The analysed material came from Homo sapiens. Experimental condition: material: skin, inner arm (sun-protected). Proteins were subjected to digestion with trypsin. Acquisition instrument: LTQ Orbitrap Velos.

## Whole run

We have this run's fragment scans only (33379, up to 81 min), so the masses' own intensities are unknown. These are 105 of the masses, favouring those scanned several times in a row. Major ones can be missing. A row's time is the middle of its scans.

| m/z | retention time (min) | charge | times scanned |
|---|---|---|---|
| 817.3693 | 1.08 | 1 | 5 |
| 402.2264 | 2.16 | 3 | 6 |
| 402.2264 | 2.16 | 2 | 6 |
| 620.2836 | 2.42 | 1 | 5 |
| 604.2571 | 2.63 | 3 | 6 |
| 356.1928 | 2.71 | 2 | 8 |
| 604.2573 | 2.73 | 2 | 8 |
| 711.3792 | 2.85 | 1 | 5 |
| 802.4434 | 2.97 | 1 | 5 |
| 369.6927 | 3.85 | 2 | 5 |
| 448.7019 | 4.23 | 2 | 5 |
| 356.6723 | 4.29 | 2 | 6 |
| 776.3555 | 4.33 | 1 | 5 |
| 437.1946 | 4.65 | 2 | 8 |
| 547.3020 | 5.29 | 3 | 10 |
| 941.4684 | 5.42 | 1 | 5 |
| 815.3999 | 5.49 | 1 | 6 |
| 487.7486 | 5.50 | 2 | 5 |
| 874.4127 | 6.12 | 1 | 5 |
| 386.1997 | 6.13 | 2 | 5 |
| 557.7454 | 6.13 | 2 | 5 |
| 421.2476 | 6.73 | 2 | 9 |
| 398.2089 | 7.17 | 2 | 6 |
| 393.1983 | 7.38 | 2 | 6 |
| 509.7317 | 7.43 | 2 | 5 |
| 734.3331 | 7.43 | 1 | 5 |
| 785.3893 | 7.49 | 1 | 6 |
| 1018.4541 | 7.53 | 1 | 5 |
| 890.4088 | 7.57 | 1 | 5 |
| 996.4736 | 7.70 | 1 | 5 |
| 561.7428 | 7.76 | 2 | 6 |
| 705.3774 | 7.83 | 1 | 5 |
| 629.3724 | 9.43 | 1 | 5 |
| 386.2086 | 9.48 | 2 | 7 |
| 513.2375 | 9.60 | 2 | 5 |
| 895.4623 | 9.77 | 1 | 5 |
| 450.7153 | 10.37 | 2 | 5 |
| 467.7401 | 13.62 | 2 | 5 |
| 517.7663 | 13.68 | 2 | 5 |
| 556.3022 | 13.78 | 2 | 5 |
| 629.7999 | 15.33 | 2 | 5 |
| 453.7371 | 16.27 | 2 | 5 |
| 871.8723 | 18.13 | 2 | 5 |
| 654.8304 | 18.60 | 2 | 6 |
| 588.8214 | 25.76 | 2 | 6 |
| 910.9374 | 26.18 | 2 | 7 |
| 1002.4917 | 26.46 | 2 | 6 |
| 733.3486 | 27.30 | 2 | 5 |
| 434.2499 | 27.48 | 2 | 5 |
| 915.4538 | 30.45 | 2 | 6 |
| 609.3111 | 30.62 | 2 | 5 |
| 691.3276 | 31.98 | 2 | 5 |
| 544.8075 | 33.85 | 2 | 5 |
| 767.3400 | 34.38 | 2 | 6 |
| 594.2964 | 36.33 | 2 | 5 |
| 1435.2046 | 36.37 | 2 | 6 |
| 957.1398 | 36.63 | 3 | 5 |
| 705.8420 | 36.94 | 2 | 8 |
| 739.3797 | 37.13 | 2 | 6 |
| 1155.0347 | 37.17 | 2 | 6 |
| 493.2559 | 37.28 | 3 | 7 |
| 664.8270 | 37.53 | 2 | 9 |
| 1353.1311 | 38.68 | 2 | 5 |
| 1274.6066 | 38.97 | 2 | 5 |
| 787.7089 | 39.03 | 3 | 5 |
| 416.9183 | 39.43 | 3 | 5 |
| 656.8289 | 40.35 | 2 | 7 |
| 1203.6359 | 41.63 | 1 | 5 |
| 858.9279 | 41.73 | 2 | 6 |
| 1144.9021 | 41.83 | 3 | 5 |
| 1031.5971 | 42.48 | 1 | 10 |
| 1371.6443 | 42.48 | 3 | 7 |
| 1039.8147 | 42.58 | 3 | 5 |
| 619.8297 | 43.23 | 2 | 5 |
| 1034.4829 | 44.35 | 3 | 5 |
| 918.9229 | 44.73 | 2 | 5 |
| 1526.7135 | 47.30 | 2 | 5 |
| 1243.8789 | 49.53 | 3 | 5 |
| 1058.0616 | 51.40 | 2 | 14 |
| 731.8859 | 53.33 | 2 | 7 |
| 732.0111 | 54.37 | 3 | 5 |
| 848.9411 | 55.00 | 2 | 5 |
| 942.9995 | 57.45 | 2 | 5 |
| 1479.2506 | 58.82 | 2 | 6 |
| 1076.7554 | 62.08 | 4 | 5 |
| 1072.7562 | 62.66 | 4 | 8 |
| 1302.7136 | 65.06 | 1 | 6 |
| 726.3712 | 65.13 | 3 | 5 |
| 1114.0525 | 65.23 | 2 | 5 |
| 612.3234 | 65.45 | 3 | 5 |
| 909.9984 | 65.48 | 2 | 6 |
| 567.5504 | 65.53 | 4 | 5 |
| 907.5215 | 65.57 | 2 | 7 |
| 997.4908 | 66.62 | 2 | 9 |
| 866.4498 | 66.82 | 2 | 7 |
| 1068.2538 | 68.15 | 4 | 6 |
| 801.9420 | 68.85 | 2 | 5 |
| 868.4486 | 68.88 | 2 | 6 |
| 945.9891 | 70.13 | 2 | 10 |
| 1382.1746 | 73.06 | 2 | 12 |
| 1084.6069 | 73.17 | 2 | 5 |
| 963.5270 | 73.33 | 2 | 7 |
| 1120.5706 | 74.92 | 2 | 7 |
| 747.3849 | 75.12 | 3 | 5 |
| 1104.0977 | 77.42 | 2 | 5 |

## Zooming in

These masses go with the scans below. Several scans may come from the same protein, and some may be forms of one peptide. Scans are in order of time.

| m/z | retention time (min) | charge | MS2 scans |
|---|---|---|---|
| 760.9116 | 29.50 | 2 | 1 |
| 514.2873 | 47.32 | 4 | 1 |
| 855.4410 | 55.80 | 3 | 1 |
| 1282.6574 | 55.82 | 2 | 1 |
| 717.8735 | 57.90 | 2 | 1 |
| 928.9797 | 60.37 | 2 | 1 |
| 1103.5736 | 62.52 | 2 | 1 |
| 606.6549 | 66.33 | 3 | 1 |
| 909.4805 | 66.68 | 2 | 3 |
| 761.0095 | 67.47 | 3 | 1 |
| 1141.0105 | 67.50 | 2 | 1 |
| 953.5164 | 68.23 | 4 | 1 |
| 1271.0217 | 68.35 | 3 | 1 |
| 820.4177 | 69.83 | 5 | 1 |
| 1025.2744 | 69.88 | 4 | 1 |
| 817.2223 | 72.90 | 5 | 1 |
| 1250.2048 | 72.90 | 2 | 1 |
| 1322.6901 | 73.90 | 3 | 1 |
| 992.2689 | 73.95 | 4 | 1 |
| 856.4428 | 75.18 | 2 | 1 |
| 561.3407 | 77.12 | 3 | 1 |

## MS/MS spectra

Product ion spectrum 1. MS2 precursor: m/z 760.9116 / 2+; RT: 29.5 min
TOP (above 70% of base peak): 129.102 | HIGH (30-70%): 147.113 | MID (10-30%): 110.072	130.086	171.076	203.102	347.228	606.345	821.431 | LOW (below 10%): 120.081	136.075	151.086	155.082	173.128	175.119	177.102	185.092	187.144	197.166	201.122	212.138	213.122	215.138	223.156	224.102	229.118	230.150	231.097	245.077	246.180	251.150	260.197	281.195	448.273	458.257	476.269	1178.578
Peak identities:
147.113 → y1 +K
246.180 → y2 +V
347.228 → y3 +T
448.273 → y4 +T
606.345 → y6 +GT
821.431 → y8 +SQ
1178.578 → y11 +DEL
230.150 → b2 +KT
458.257 → b4 +LD
129.102 → y1-H2O
130.086 → y1-NH3
212.138 → b2-H2O
213.122 → b2-NH3
Potential peptides:
#1 KTLDELSQGTTTVK | 99%
Source protein: Epiplakin (EPPK1, P58107)

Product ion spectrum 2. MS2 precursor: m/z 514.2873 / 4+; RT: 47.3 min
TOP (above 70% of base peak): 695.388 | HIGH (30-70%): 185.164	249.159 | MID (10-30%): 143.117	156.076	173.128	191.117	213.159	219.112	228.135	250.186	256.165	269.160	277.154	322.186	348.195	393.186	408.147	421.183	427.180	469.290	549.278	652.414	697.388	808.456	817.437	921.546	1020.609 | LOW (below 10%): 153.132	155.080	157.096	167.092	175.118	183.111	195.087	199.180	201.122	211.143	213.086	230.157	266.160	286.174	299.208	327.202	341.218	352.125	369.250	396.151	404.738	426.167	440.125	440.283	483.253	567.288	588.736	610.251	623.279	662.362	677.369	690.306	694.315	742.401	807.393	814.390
Peak identities:
469.290 → y4
695.388 → y6 +PE
348.195 → y6++
808.456 → y7 +L
404.738 → y7++
921.546 → y8 +L
1020.609 → y9 +V
277.154 → b2 +YL
807.393 → b8
677.369 → y6-H2O
690.306 → b7-H2O
249.159 → a2
228.135 → internal VAG
256.165 → internal GVV
327.202 → internal VAGV
369.250 → internal GVVL
421.183 → internal PEGH
549.278 → internal PEGHK
Potential peptides:
#1 YLEGTGSVAGVVLLPEGHKK | 90%
Source protein: Epiplakin (EPPK1, P58107)

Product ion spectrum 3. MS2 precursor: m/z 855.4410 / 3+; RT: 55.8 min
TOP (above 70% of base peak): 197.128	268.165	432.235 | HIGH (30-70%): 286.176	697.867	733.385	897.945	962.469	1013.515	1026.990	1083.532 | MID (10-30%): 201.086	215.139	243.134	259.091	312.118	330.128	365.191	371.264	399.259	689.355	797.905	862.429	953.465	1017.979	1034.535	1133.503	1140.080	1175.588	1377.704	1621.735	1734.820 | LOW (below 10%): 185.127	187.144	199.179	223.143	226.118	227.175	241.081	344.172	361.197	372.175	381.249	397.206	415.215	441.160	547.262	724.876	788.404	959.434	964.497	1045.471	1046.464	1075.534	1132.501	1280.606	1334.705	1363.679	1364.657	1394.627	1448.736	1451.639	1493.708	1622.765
Peak identities:
361.197 → y2 +WR
432.235 → y3 +A
547.262 → y4 +D
788.404 → y6 +LQ
1013.515 → y8 +PQ
697.867 → y12++
733.385 → y13++ +A
797.905 → y14++ +E
862.429 → y15++ +E
897.945 → y16++ +A
962.469 → y17++ +E
1026.990 → y18++ +E
1083.532 → y19++ +I
1140.080 → y20++ +I
1175.588 → y21++ +A
215.139 → b2 +LT
286.176 → b3 +A
399.259 → b4 +I
344.172 → y2-NH3
689.355 → y12-NH3++
1448.736 → y13-NH3
724.876 → y13-NH3++
953.465 → y17-H2O++
1017.979 → y18-H2O++
197.128 → b2-H2O
268.165 → b3-H2O
381.249 → b4-H2O
187.144 → a2
371.264 → a4
185.127 → internal AI
199.179 → internal II-CO
201.086 → internal EA
226.118 → internal PQ
227.175 → internal II
241.081 → internal EE-H2O
243.134 → internal IE
259.091 → internal EE
312.118 → internal EEA-H2O
330.128 → internal EEA
372.175 → internal IEE
Potential peptides:
#1 LTAIIEEAEEAPGARPQLQDAWR | 99%
Source protein: Epiplakin (EPPK1, P58107)

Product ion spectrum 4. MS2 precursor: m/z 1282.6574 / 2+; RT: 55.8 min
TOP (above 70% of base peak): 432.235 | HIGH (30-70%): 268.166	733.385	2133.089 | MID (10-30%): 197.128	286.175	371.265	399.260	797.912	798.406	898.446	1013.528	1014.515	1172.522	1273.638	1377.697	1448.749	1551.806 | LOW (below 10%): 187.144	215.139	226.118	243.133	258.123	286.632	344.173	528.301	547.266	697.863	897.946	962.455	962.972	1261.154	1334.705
Same neutral mass as scan 3, in a different charge state and at about the same time. The peaks in common include scan 3's y3, y4, y8, y12++, y13++, y14++, y16++ and y17++.
Peak identities:
432.235 → y3 +AWR
547.266 → y4 +D
1013.528 → y8
697.863 → y12++
733.385 → y13++ +A
797.912 → y14++ +E
897.946 → y16++ +AE
962.455 → y17++ +E
215.139 → b2 +LT
286.175 → b3 +A
399.260 → b4 +I
1551.806 → b15
2133.089 → b20
344.173 → y2-NH3
898.446 → y7-H2O
1448.749 → y13-NH3
197.128 → b2-H2O
268.166 → b3-H2O
1377.697 → b14-H2O
187.144 → a2
371.265 → a4
1273.638 → precursor-H2O++
226.118 → internal PQ
243.133 → internal IE
258.123 → internal AW
798.406 → y14++ isotope
Potential peptides:
#1 LTAIIEEAEEAPGARPQLQDAWR | 99%
Source protein: Epiplakin (EPPK1, P58107)

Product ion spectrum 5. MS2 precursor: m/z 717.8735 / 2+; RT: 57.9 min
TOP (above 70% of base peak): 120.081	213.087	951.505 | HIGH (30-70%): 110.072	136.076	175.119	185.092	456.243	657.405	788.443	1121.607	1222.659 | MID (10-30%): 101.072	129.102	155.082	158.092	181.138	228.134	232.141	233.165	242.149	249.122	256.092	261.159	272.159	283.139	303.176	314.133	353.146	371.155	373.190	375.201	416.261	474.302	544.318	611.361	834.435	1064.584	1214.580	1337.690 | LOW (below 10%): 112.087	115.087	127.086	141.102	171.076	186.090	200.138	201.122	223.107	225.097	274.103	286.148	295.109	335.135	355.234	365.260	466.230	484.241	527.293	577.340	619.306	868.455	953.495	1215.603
Peak identities:
175.119 → y1 +R
232.141 → y2 +G
303.176 → y3 +A
416.261 → y4 +L
544.318 → y5 +Q
657.405 → y6 +L
788.443 → y7 +M
951.505 → y8 +Y
1064.584 → y9 +L
1121.607 → y10 +G
1222.659 → y11 +T
1337.690 → y12 +D
213.087 → b2 +PD
314.133 → b3 +T
371.155 → b4 +G
484.241 → b5 +L
158.092 → y1-NH3
286.148 → y3-NH3
527.293 → y5-NH3
353.146 → b4-H2O
466.230 → b5-H2O
185.092 → a2
456.243 → a5
242.149 → internal LQ
256.092 → internal DTG-H2O
272.159 → internal TGL
274.103 → internal DTG
295.109 → internal YM
355.234 → internal LQL
373.190 → internal MLQ
101.072 → immonium Q
112.087 → immonium R-NH3
136.076 → immonium Y
Potential peptides:
#1 PDTGLYMLQLAGR | 99%
Source protein: Epiplakin (EPPK1, P58107)

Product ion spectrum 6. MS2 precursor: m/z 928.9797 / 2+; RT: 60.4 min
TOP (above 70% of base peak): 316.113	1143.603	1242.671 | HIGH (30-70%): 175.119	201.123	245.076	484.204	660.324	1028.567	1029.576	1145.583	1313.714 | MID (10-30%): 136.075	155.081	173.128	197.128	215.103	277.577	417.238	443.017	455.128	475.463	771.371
Peak identities:
175.119 → y1 +R
417.238 → y3 +EL
660.324 → y5 +NE
1028.567 → y9
1143.603 → y10 +D
1242.671 → y11 +V
1313.714 → y12 +A
201.123 → b2 +LS
173.128 → a2
215.103 → internal VD
245.076 → internal DE
316.113 → internal DEA
1029.576 → y9 isotope
Potential peptides:
#1 LSVDEAVDVGLVNEELR | 99%
Source protein: Epiplakin (EPPK1, P58107)

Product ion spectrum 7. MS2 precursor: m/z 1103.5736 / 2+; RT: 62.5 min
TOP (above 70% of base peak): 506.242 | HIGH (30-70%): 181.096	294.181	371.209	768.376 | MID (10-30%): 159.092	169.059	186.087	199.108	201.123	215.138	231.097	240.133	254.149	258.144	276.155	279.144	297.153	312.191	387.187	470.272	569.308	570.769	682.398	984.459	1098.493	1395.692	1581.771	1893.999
Peak identities:
276.155 → y2 +EK
506.242 → y4 +TE
768.376 → y6 +YV
984.459 → y8 +SE
1098.493 → y9 +N
1395.692 → y12 +ALL
1581.771 → y13 +W
186.087 → b2 +GQ
258.144 → y2-H2O
387.187 → y3-H2O
169.059 → b2-NH3
297.153 → b3-NH3
181.096 → internal PT-H2O
199.108 → internal PT
201.123 → internal VT
215.138 → internal TL
231.097 → internal TE
294.181 → internal PTL-H2O
312.191 → internal PTL
371.209 → internal LWA
569.308 → internal PTLWA
159.092 → immonium W
Potential peptides:
#1 GQKPTLWALLNSEYVTEEK | 90%
Source protein: Epiplakin (EPPK1, P58107)

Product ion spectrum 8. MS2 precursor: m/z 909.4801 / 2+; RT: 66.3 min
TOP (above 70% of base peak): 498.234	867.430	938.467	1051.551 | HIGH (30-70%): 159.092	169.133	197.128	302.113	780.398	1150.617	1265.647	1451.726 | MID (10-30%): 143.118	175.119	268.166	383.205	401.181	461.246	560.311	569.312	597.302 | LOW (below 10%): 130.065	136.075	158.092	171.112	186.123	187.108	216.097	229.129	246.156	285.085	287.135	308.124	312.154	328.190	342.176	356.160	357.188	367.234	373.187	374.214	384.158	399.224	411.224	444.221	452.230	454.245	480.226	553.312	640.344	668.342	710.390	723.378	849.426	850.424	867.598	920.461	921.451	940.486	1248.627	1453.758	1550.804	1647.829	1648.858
Peak identities:
175.119 → y1 +R
246.156 → y2 +A
374.214 → y4 +GA
461.246 → y5 +S
560.311 → y6 +V
723.378 → y7 +Y
780.398 → y8 +G
867.430 → y9 +S
938.467 → y10 +A
1051.551 → y11 +L
1150.617 → y12 +V
1265.647 → y13 +D
1451.726 → y14 +W
1550.804 → y15 +V
171.112 → b2 +AV
268.166 → b3 +P
367.234 → b4 +V
553.312 → b5 +W
668.342 → b6 +D
158.092 → y1-NH3
229.129 → y2-NH3
357.188 → y4-NH3
444.221 → y5-NH3
849.426 → y9-H2O
920.461 → y10-H2O
1248.627 → y13-NH3
143.118 → a2
640.344 → a6
169.133 → internal VP-CO
187.108 → internal VS
197.128 → internal VP
216.097 → internal ASG
287.135 → internal SGAA
302.113 → internal WD
308.124 → internal SGY
383.205 → internal PVW
399.224 → internal DVLA
401.181 → internal VWD
498.234 → internal PVWD
597.302 → internal PVWDV
710.390 → internal PVWDVL
136.075 → immonium Y
159.092 → immonium W
Potential peptides:
#1 AVPVWDVLASGYVSGAAR | 99%
Source protein: Epiplakin (EPPK1, P58107)

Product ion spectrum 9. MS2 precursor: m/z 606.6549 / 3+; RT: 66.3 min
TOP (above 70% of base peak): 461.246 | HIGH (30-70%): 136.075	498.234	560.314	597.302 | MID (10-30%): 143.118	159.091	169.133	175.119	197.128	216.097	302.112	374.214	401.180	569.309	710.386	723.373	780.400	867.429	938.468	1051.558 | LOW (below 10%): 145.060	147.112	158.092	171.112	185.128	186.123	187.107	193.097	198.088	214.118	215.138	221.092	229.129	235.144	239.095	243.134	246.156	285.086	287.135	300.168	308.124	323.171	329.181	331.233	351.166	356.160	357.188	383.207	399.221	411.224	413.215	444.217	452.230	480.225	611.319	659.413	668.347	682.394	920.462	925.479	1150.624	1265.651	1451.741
The same neutral mass as scan 8, at another charge and at about the same time. Shared peaks include scan 8's y7, y8, y9, y10, y11, y12, y13 and y14.
Peak identities:
175.119 → y1 +R
246.156 → y2 +A
374.214 → y4 +GA
461.246 → y5 +S
560.314 → y6 +V
723.373 → y7 +Y
780.400 → y8 +G
867.429 → y9 +S
938.468 → y10 +A
1051.558 → y11 +L
1150.624 → y12 +V
1265.651 → y13 +D
1451.741 → y14 +W
171.112 → b2 +AV
668.347 → b6
158.092 → y1-NH3
229.129 → y2-NH3
300.168 → y3-NH3
357.188 → y4-NH3
444.217 → y5-NH3
920.462 → y10-H2O
143.118 → a2
145.060 → internal SG
169.133 → internal VP-CO
185.128 → internal LA
187.107 → internal VS
193.097 → internal GY-CO
197.128 → internal VP
198.088 → internal ASG-H2O
216.097 → internal ASG
221.092 → internal GY
287.135 → internal SGAA
302.112 → internal WD
308.124 → internal SGY
329.181 → internal LASG
383.207 → internal PVW
399.221 → internal DVLA
401.180 → internal VWD
498.234 → internal PVWD
597.302 → internal PVWDV
710.386 → internal PVWDVL
136.075 → immonium Y
159.091 → immonium W
Potential peptides:
#1 AVPVWDVLASGYVSGAAR | 99%
Source protein: Epiplakin (EPPK1, P58107)

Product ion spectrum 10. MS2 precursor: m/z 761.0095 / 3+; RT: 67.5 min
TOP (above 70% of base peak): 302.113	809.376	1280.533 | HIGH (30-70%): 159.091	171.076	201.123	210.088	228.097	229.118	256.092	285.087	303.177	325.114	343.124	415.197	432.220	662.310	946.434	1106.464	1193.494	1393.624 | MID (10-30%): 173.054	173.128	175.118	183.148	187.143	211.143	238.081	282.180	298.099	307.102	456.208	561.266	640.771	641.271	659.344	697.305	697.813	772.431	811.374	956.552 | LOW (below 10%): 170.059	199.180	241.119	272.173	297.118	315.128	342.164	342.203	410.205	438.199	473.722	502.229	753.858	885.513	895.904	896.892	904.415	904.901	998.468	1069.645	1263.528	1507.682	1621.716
Peak identities:
175.118 → y1 +R
303.177 → y2 +Q
432.220 → y3 +E
561.266 → y4 +E
662.310 → y5 +T
809.376 → y6 +F
946.434 → y7 +H
473.722 → y7++
1106.464 → y8 +C[+57.0215]
1193.494 → y9 +S
1280.533 → y10 +S
640.771 → y10++
1393.624 → y11 +L
697.305 → y11++
753.858 → y12++ +L
1621.716 → y13 +D
811.374 → y13++
904.415 → y14++ +W
173.054 → b2 +DG
415.197 → y3-NH3
1263.528 → y10-NH3
895.904 → y14-NH3++
256.092 → b3-H2O
343.124 → b4-H2O
456.208 → b5-H2O
173.128 → internal SL-CO
201.123 → internal SL
229.118 → internal DL
298.099 → internal C[+57.0215]H
302.113 → internal WD
342.203 → internal DLL
502.229 → internal SLWD
159.091 → immonium W
641.271 → y10++ isotope
697.813 → y11++ isotope
Potential peptides:
#1 DGTSLWDLLSSC[+57.0215]HFTEEQR | 99%
Source protein: Epiplakin (EPPK1, P58107)

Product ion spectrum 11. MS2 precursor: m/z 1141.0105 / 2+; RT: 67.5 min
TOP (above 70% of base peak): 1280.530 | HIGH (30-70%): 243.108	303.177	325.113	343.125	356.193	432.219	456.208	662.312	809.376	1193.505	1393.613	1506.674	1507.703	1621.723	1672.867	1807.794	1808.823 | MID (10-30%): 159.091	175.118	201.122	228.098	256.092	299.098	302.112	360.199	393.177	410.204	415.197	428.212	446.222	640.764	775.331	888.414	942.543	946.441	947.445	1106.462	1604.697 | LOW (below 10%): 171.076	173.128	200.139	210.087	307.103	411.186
The same neutral mass as scan 10, at another charge and at about the same time. Shared peaks include scan 10's y6, y7, y8, y9, y10, y10++, y11 and y13.
Peak identities:
175.118 → y1 +R
303.177 → y2 +Q
432.219 → y3 +E
662.312 → y5 +TE
809.376 → y6 +F
946.441 → y7 +H
1106.462 → y8 +C[+57.0215]
1193.505 → y9 +S
1280.530 → y10 +S
640.764 → y10++
1393.613 → y11 +L
1506.674 → y12 +L
1621.723 → y13 +D
1807.794 → y14 +W
775.331 → b7
888.414 → b8 +L
415.197 → y3-NH3
1604.697 → y13-NH3
256.092 → b3-H2O
343.125 → b4-H2O
456.208 → b5-H2O
173.128 → internal SL-CO
201.122 → internal SL
302.112 → internal WD
159.091 → immonium W
947.445 → y7 isotope
Potential peptides:
#1 DGTSLWDLLSSC[+57.0215]HFTEEQR | 99%
Source protein: Epiplakin (EPPK1, P58107)

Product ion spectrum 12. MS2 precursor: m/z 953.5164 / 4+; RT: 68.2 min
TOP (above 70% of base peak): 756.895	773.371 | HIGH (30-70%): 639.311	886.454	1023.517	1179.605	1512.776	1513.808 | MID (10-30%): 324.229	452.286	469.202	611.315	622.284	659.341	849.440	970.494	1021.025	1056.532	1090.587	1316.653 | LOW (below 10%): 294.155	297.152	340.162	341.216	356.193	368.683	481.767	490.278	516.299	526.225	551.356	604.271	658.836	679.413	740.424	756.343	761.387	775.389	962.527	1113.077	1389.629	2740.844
Peak identities:
773.371 → y7
886.454 → y8 +L
1023.517 → y9 +H
1179.605 → y11 +GV
1316.653 → y12 +H
658.836 → y12++
1512.776 → y14 +PV
756.895 → y14++
970.494 → y19++
1021.025 → y20++ +T
1056.532 → y21++ +A
1113.077 → y22++ +L
756.343 → y7-NH3
294.155 → internal VHG
297.152 → internal PQA
324.229 → internal LPL
340.162 → internal PQN
341.216 → internal LQV
356.193 → internal QVQ
452.286 → internal PLLQ
469.202 → internal PQNE
490.278 → internal PVHGV
526.225 → internal PQNEG
551.356 → internal PLLQV
639.311 → internal PQNEGL
679.413 → internal PLLQVQ
659.341 → y12++ isotope
Potential peptides:
#1 GLVPQNEGLPLLQVQLATGGVVDPVHGVHLPQAAAC[+57.0215]R | 90%
Source protein: Epiplakin (EPPK1, P58107)

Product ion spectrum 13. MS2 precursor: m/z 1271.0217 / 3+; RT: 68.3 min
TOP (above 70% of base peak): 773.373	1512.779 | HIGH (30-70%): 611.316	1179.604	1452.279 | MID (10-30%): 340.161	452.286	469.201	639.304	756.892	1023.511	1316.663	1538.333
Same neutral mass as scan 12, at another charge and at about the same time. Shared peaks include that scan's y7, y9, y11, y12, y14 and y14++.
Peak identities:
773.373 → y7
1023.511 → y9 +HL
1179.604 → y11 +GV
1316.663 → y12 +H
1512.779 → y14 +PV
756.892 → y14++
1452.279 → y28++
340.161 → internal PQN
452.286 → internal PLLQ
469.201 → internal PQNE
639.304 → internal PQNEGL
Potential peptides:
#1 GLVPQNEGLPLLQVQLATGGVVDPVHGVHLPQAAAC[+57.0215]R | 60%
Source protein: Epiplakin (EPPK1, P58107), if the peptide is right

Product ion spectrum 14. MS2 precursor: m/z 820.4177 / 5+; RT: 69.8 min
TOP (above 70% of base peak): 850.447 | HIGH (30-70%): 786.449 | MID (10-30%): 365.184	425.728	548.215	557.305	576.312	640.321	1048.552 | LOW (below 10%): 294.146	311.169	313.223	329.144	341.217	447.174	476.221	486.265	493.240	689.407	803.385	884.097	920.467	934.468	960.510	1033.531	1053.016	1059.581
Peak identities:
294.146 → y2 +M[+15.9949]K
365.184 → y3 +A
493.240 → y4 +Q
640.321 → y5 +F
850.447 → y7 +PL
425.728 → y7++
341.217 → b4
1033.531 → b10
476.221 → y4-NH3
576.312 → y5-CH4SO
786.449 → y7-CH4SO
313.223 → a4
329.144 → internal AEQ
447.174 → internal GHHD
557.305 → internal PLFQA
Potential peptides:
#1 AGLVSPELHEQLLVAEQAVTGHHDPFSGSQIPLFQAM[+15.9949]K | 60%
Source protein: Epiplakin (EPPK1, P58107), if the peptide is right

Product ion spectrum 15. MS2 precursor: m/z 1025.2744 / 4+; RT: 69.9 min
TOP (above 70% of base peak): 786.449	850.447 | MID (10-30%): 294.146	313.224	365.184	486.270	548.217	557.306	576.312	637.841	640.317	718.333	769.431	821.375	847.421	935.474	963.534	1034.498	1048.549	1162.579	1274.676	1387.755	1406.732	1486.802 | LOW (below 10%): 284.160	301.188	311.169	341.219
Peak identities:
294.146 → y2 +M[+15.9949]K
365.184 → y3 +A
640.317 → y5 +FQ
850.447 → y7 +PL
963.534 → y8 +I
341.219 → b4
1274.676 → b12
637.841 → b12++
1387.755 → b13 +L
1486.802 → b14 +V
301.188 → y3-CH4SO
576.312 → y5-CH4SO
786.449 → y7-CH4SO
313.224 → a4
284.160 → internal VSP
486.270 → internal PLFQ
557.306 → internal PLFQA
Potential peptides:
#1 AGLVSPELHEQLLVAEQAVTGHHDPFSGSQIPLFQAM[+15.9949]K | 60%
Source protein: Epiplakin (EPPK1, P58107), if the peptide is right

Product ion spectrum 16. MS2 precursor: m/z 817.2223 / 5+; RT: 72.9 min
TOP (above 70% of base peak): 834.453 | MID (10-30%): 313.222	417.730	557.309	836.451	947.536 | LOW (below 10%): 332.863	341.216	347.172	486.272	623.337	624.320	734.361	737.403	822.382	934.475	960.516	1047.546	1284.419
Peak identities:
624.320 → y5
737.403 → y6 +L
834.453 → y7 +P
417.730 → y7++
947.536 → y8 +I
341.216 → b4
313.222 → a4
347.172 → internal FQA
486.272 → internal PLFQ
557.309 → internal PLFQA
Potential peptides:
#1 AGLVSPELHEQLLVAEQAVTGHHDPFSGSQIPLFQAMK | 60%
Source protein: Epiplakin (EPPK1, P58107), if the peptide is right

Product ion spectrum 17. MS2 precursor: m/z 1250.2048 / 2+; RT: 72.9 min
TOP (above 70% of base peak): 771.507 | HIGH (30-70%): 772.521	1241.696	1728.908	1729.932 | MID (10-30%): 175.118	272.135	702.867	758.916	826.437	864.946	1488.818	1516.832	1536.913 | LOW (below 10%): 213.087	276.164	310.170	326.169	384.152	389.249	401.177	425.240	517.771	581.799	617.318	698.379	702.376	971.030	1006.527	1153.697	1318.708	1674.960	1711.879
Peak identities:
175.118 → y1 +R
276.164 → y2 +T
389.249 → y3 +L
771.507 → y7
1153.697 → y11
1536.913 → y16
272.135 → b2 +RD
401.177 → b3 +E
698.379 → b6 +LLA
826.437 → b7 +Q
617.318 → b12++
702.376 → b14++ +LG
1516.832 → b15 +L
758.916 → b15++
1728.908 → b17 +PD
864.946 → b17++
971.030 → b19++ +LV
384.152 → b3-NH3
1711.879 → b17-NH3
1488.818 → a15
1241.696 → precursor-NH3++
213.087 → internal PD
326.169 → internal LPD
425.240 → internal PDLV
Potential peptides:
#1 RDELLAQHAAGALGLPDLVAVLTR | 99%
Source protein: Epiplakin (EPPK1, P58107)

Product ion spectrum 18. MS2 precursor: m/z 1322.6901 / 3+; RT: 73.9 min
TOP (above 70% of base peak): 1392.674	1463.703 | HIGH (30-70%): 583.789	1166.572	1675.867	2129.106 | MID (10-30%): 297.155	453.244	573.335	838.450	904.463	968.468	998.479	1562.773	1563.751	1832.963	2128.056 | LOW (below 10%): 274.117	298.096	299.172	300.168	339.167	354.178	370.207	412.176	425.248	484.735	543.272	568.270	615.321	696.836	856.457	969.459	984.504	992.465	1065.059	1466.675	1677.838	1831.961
Peak identities:
573.335 → y5
838.450 → y7 +HQ
998.479 → y8 +C[+57.0215]
1166.572 → y10 +PA
583.789 → y10++
1392.674 → y12 +PE
696.836 → y12++
1463.703 → y13 +A
1562.773 → y14 +V
1675.867 → y15 +L
1831.961 → y17 +GV
370.207 → b4
984.504 → b9
274.117 → internal SW
297.155 → internal PAQ
298.096 → internal C[+57.0215]H
299.172 → internal LGQ
300.168 → internal WL
354.178 → internal PAQG
453.244 → internal PAQGV
1832.963 → y17 isotope
Potential peptides:
#1 ALGQSWLEVQLATGGLVDPAQGVLVAPEPAC[+57.0215]HQGLLDR | 90%
Source protein: Epiplakin (EPPK1, P58107)

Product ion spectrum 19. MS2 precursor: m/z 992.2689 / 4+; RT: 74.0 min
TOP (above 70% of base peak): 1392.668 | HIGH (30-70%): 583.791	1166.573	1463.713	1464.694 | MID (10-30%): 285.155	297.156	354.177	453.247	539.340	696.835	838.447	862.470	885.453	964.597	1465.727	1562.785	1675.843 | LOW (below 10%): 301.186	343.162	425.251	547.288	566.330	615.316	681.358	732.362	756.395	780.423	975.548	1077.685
Same neutral mass as scan 18, in a different charge state and at about the same time. The peaks in common include scan 18's y7, y10, y10++, y12, y12++, y13, y14 and y15.
Peak identities:
838.447 → y7
1166.573 → y10 +PAC[+57.0215]
583.791 → y10++
1392.668 → y12 +PE
696.835 → y12++
1463.713 → y13 +A
732.362 → y13++
1562.785 → y14 +V
1675.843 → y15 +L
756.395 → b7
885.453 → b8 +E
285.155 → internal QGV
297.156 → internal PAQ
354.177 → internal PAQG
453.247 → internal PAQGV
566.330 → internal PAQGVL
Potential peptides:
#1 ALGQSWLEVQLATGGLVDPAQGVLVAPEPAC[+57.0215]HQGLLDR | 60%
Source protein: Epiplakin (EPPK1, P58107), if the peptide is right

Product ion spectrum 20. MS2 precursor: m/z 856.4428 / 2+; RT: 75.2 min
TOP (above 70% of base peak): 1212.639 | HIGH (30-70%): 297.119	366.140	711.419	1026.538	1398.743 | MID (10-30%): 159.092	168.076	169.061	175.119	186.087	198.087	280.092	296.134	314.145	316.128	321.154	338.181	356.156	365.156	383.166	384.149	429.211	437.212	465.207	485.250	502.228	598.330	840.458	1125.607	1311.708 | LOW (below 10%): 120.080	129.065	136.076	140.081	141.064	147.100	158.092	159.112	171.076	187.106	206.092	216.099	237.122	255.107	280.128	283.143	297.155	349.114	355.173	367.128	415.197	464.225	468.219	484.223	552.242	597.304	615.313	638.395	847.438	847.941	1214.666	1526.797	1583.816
Peak identities:
175.119 → y1 +R
338.181 → y2 +Y
485.250 → y3 +F
598.330 → y4 +L
711.419 → y5 +L
840.458 → y6 +E
1026.538 → y7 +W
1125.607 → y8 +V
1212.639 → y9 +S
1311.708 → y10 +V
1398.743 → y11 +S
1526.797 → y12 +Q
1583.816 → y13 +G
186.087 → b2 +QG
314.145 → b3 +Q
321.154 → y2-NH3
468.219 → y3-NH3
168.076 → b2-H2O
169.061 → b2-NH3
296.134 → b3-H2O
297.119 → b3-NH3
383.166 → b4-H2O
384.149 → b4-NH3
158.092 → a2
847.438 → precursor-H2O++
159.112 → internal SV-CO
187.106 → internal SV
198.087 → internal QS-H2O
216.099 → internal QS
316.128 → internal WE
415.197 → internal VWE
429.211 → internal WEL
502.228 → internal SVWE
120.080 → immonium F
136.076 → immonium Y
159.092 → immonium W
847.941 → precursor-H2O++ isotope
Potential peptides:
#1 QGQSVSVWELLFYR | 99%
Source protein: Epiplakin (EPPK1, P58107)

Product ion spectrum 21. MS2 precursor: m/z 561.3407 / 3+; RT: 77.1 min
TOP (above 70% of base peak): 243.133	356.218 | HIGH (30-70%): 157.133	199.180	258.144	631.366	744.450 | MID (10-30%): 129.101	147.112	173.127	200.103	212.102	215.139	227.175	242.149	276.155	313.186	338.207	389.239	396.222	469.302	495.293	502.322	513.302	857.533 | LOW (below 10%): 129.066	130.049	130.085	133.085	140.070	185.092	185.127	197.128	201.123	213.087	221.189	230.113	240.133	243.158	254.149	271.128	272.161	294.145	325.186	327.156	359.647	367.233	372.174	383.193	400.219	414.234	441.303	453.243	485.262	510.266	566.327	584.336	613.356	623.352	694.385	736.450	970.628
Peak identities:
147.112 → y1 +K
276.155 → y2 +E
389.239 → y3 +I
502.322 → y4 +L
631.366 → y5 +E
744.450 → y6 +L
857.533 → y7 +I
185.127 → b2 +AL
313.186 → b3 +Q
414.234 → b4 +T
513.302 → b5 +V
584.336 → b6 +A
129.101 → y1-H2O
130.085 → y1-NH3
258.144 → y2-H2O
613.356 → y5-H2O
396.222 → b4-H2O
495.293 → b5-H2O
566.327 → b6-H2O
694.385 → b7-H2O
157.133 → a2
173.127 → internal TV-CO
199.180 → internal LI-CO
200.103 → internal AQ
201.123 → internal TV
212.102 → internal QT-H2O
215.139 → internal LE-CO
227.175 → internal LI
230.113 → internal QT
242.149 → internal LQ
243.133 → internal LE
254.149 → internal TVA-H2O
272.161 → internal TVA
338.207 → internal ILE-H2O
356.218 → internal ILE
400.219 → internal QTVA
469.302 → internal LILE
485.262 → internal ELIE
Potential peptides:
#1 ALQTVAQLILELIEK | 99%
Source protein: Epiplakin (EPPK1, P58107)

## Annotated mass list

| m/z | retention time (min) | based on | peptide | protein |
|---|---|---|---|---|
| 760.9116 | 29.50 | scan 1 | KTLDELSQGTTTVK | EPPK1 |
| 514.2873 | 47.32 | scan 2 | YLEGTGSVAGVVLLPEGHKK | EPPK1 |
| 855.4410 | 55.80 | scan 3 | LTAIIEEAEEAPGARPQLQDAWR | EPPK1 |
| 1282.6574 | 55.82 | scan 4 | LTAIIEEAEEAPGARPQLQDAWR | EPPK1 |
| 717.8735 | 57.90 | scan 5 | PDTGLYMLQLAGR | EPPK1 |
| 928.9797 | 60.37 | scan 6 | LSVDEAVDVGLVNEELR | EPPK1 |
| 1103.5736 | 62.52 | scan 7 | GQKPTLWALLNSEYVTEEK | EPPK1 |
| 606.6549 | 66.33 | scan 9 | AVPVWDVLASGYVSGAAR | EPPK1 |
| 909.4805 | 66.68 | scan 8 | AVPVWDVLASGYVSGAAR | EPPK1 |
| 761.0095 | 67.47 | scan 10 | DGTSLWDLLSSC[+57.0215]HFTEEQR | EPPK1 |
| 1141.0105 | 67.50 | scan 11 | DGTSLWDLLSSC[+57.0215]HFTEEQR | EPPK1 |
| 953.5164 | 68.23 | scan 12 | GLVPQNEGLPLLQVQLATGGVVDPVHGVHLPQAAAC[+57.0215]R | EPPK1 |
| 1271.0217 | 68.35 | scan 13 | GLVPQNEGLPLLQVQLATGGVVDPVHGVHLPQAAAC[+57.0215]R (uncertain) | EPPK1, if the peptide is right |
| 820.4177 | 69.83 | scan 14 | AGLVSPELHEQLLVAEQAVTGHHDPFSGSQIPLFQAM[+15.9949]K (uncertain) | EPPK1, if the peptide is right |
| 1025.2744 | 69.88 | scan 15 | AGLVSPELHEQLLVAEQAVTGHHDPFSGSQIPLFQAM[+15.9949]K (uncertain) | EPPK1, if the peptide is right |
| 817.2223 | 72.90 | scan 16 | AGLVSPELHEQLLVAEQAVTGHHDPFSGSQIPLFQAMK (uncertain) | EPPK1, if the peptide is right |
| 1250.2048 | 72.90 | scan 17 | RDELLAQHAAGALGLPDLVAVLTR | EPPK1 |
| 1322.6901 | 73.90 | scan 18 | ALGQSWLEVQLATGGLVDPAQGVLVAPEPAC[+57.0215]HQGLLDR | EPPK1 |
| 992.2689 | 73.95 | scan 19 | ALGQSWLEVQLATGGLVDPAQGVLVAPEPAC[+57.0215]HQGLLDR (uncertain) | EPPK1, if the peptide is right |
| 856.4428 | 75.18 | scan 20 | QGQSVSVWELLFYR | EPPK1 |
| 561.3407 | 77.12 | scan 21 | ALQTVAQLILELIEK | EPPK1 |

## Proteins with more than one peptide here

- Scans 1, 2, 3, 4, 5, 6, 7, 8, 9, 10, 11, 12, 17, 18, 20 and 21: 13 peptides of Epiplakin (EPPK1, P58107). These scans cover residues 145-182, 280-299, 1140-1158, 1345-1381, 1542-1555, 1949-1965, 2117-2135, 2150-2164, 2408-2420, 2448-2461, 2571-2593, 2673-2696 and 4670-4687 of its 5088 residues. Scans 13, 14, 15, 16 and 19 may belong here too.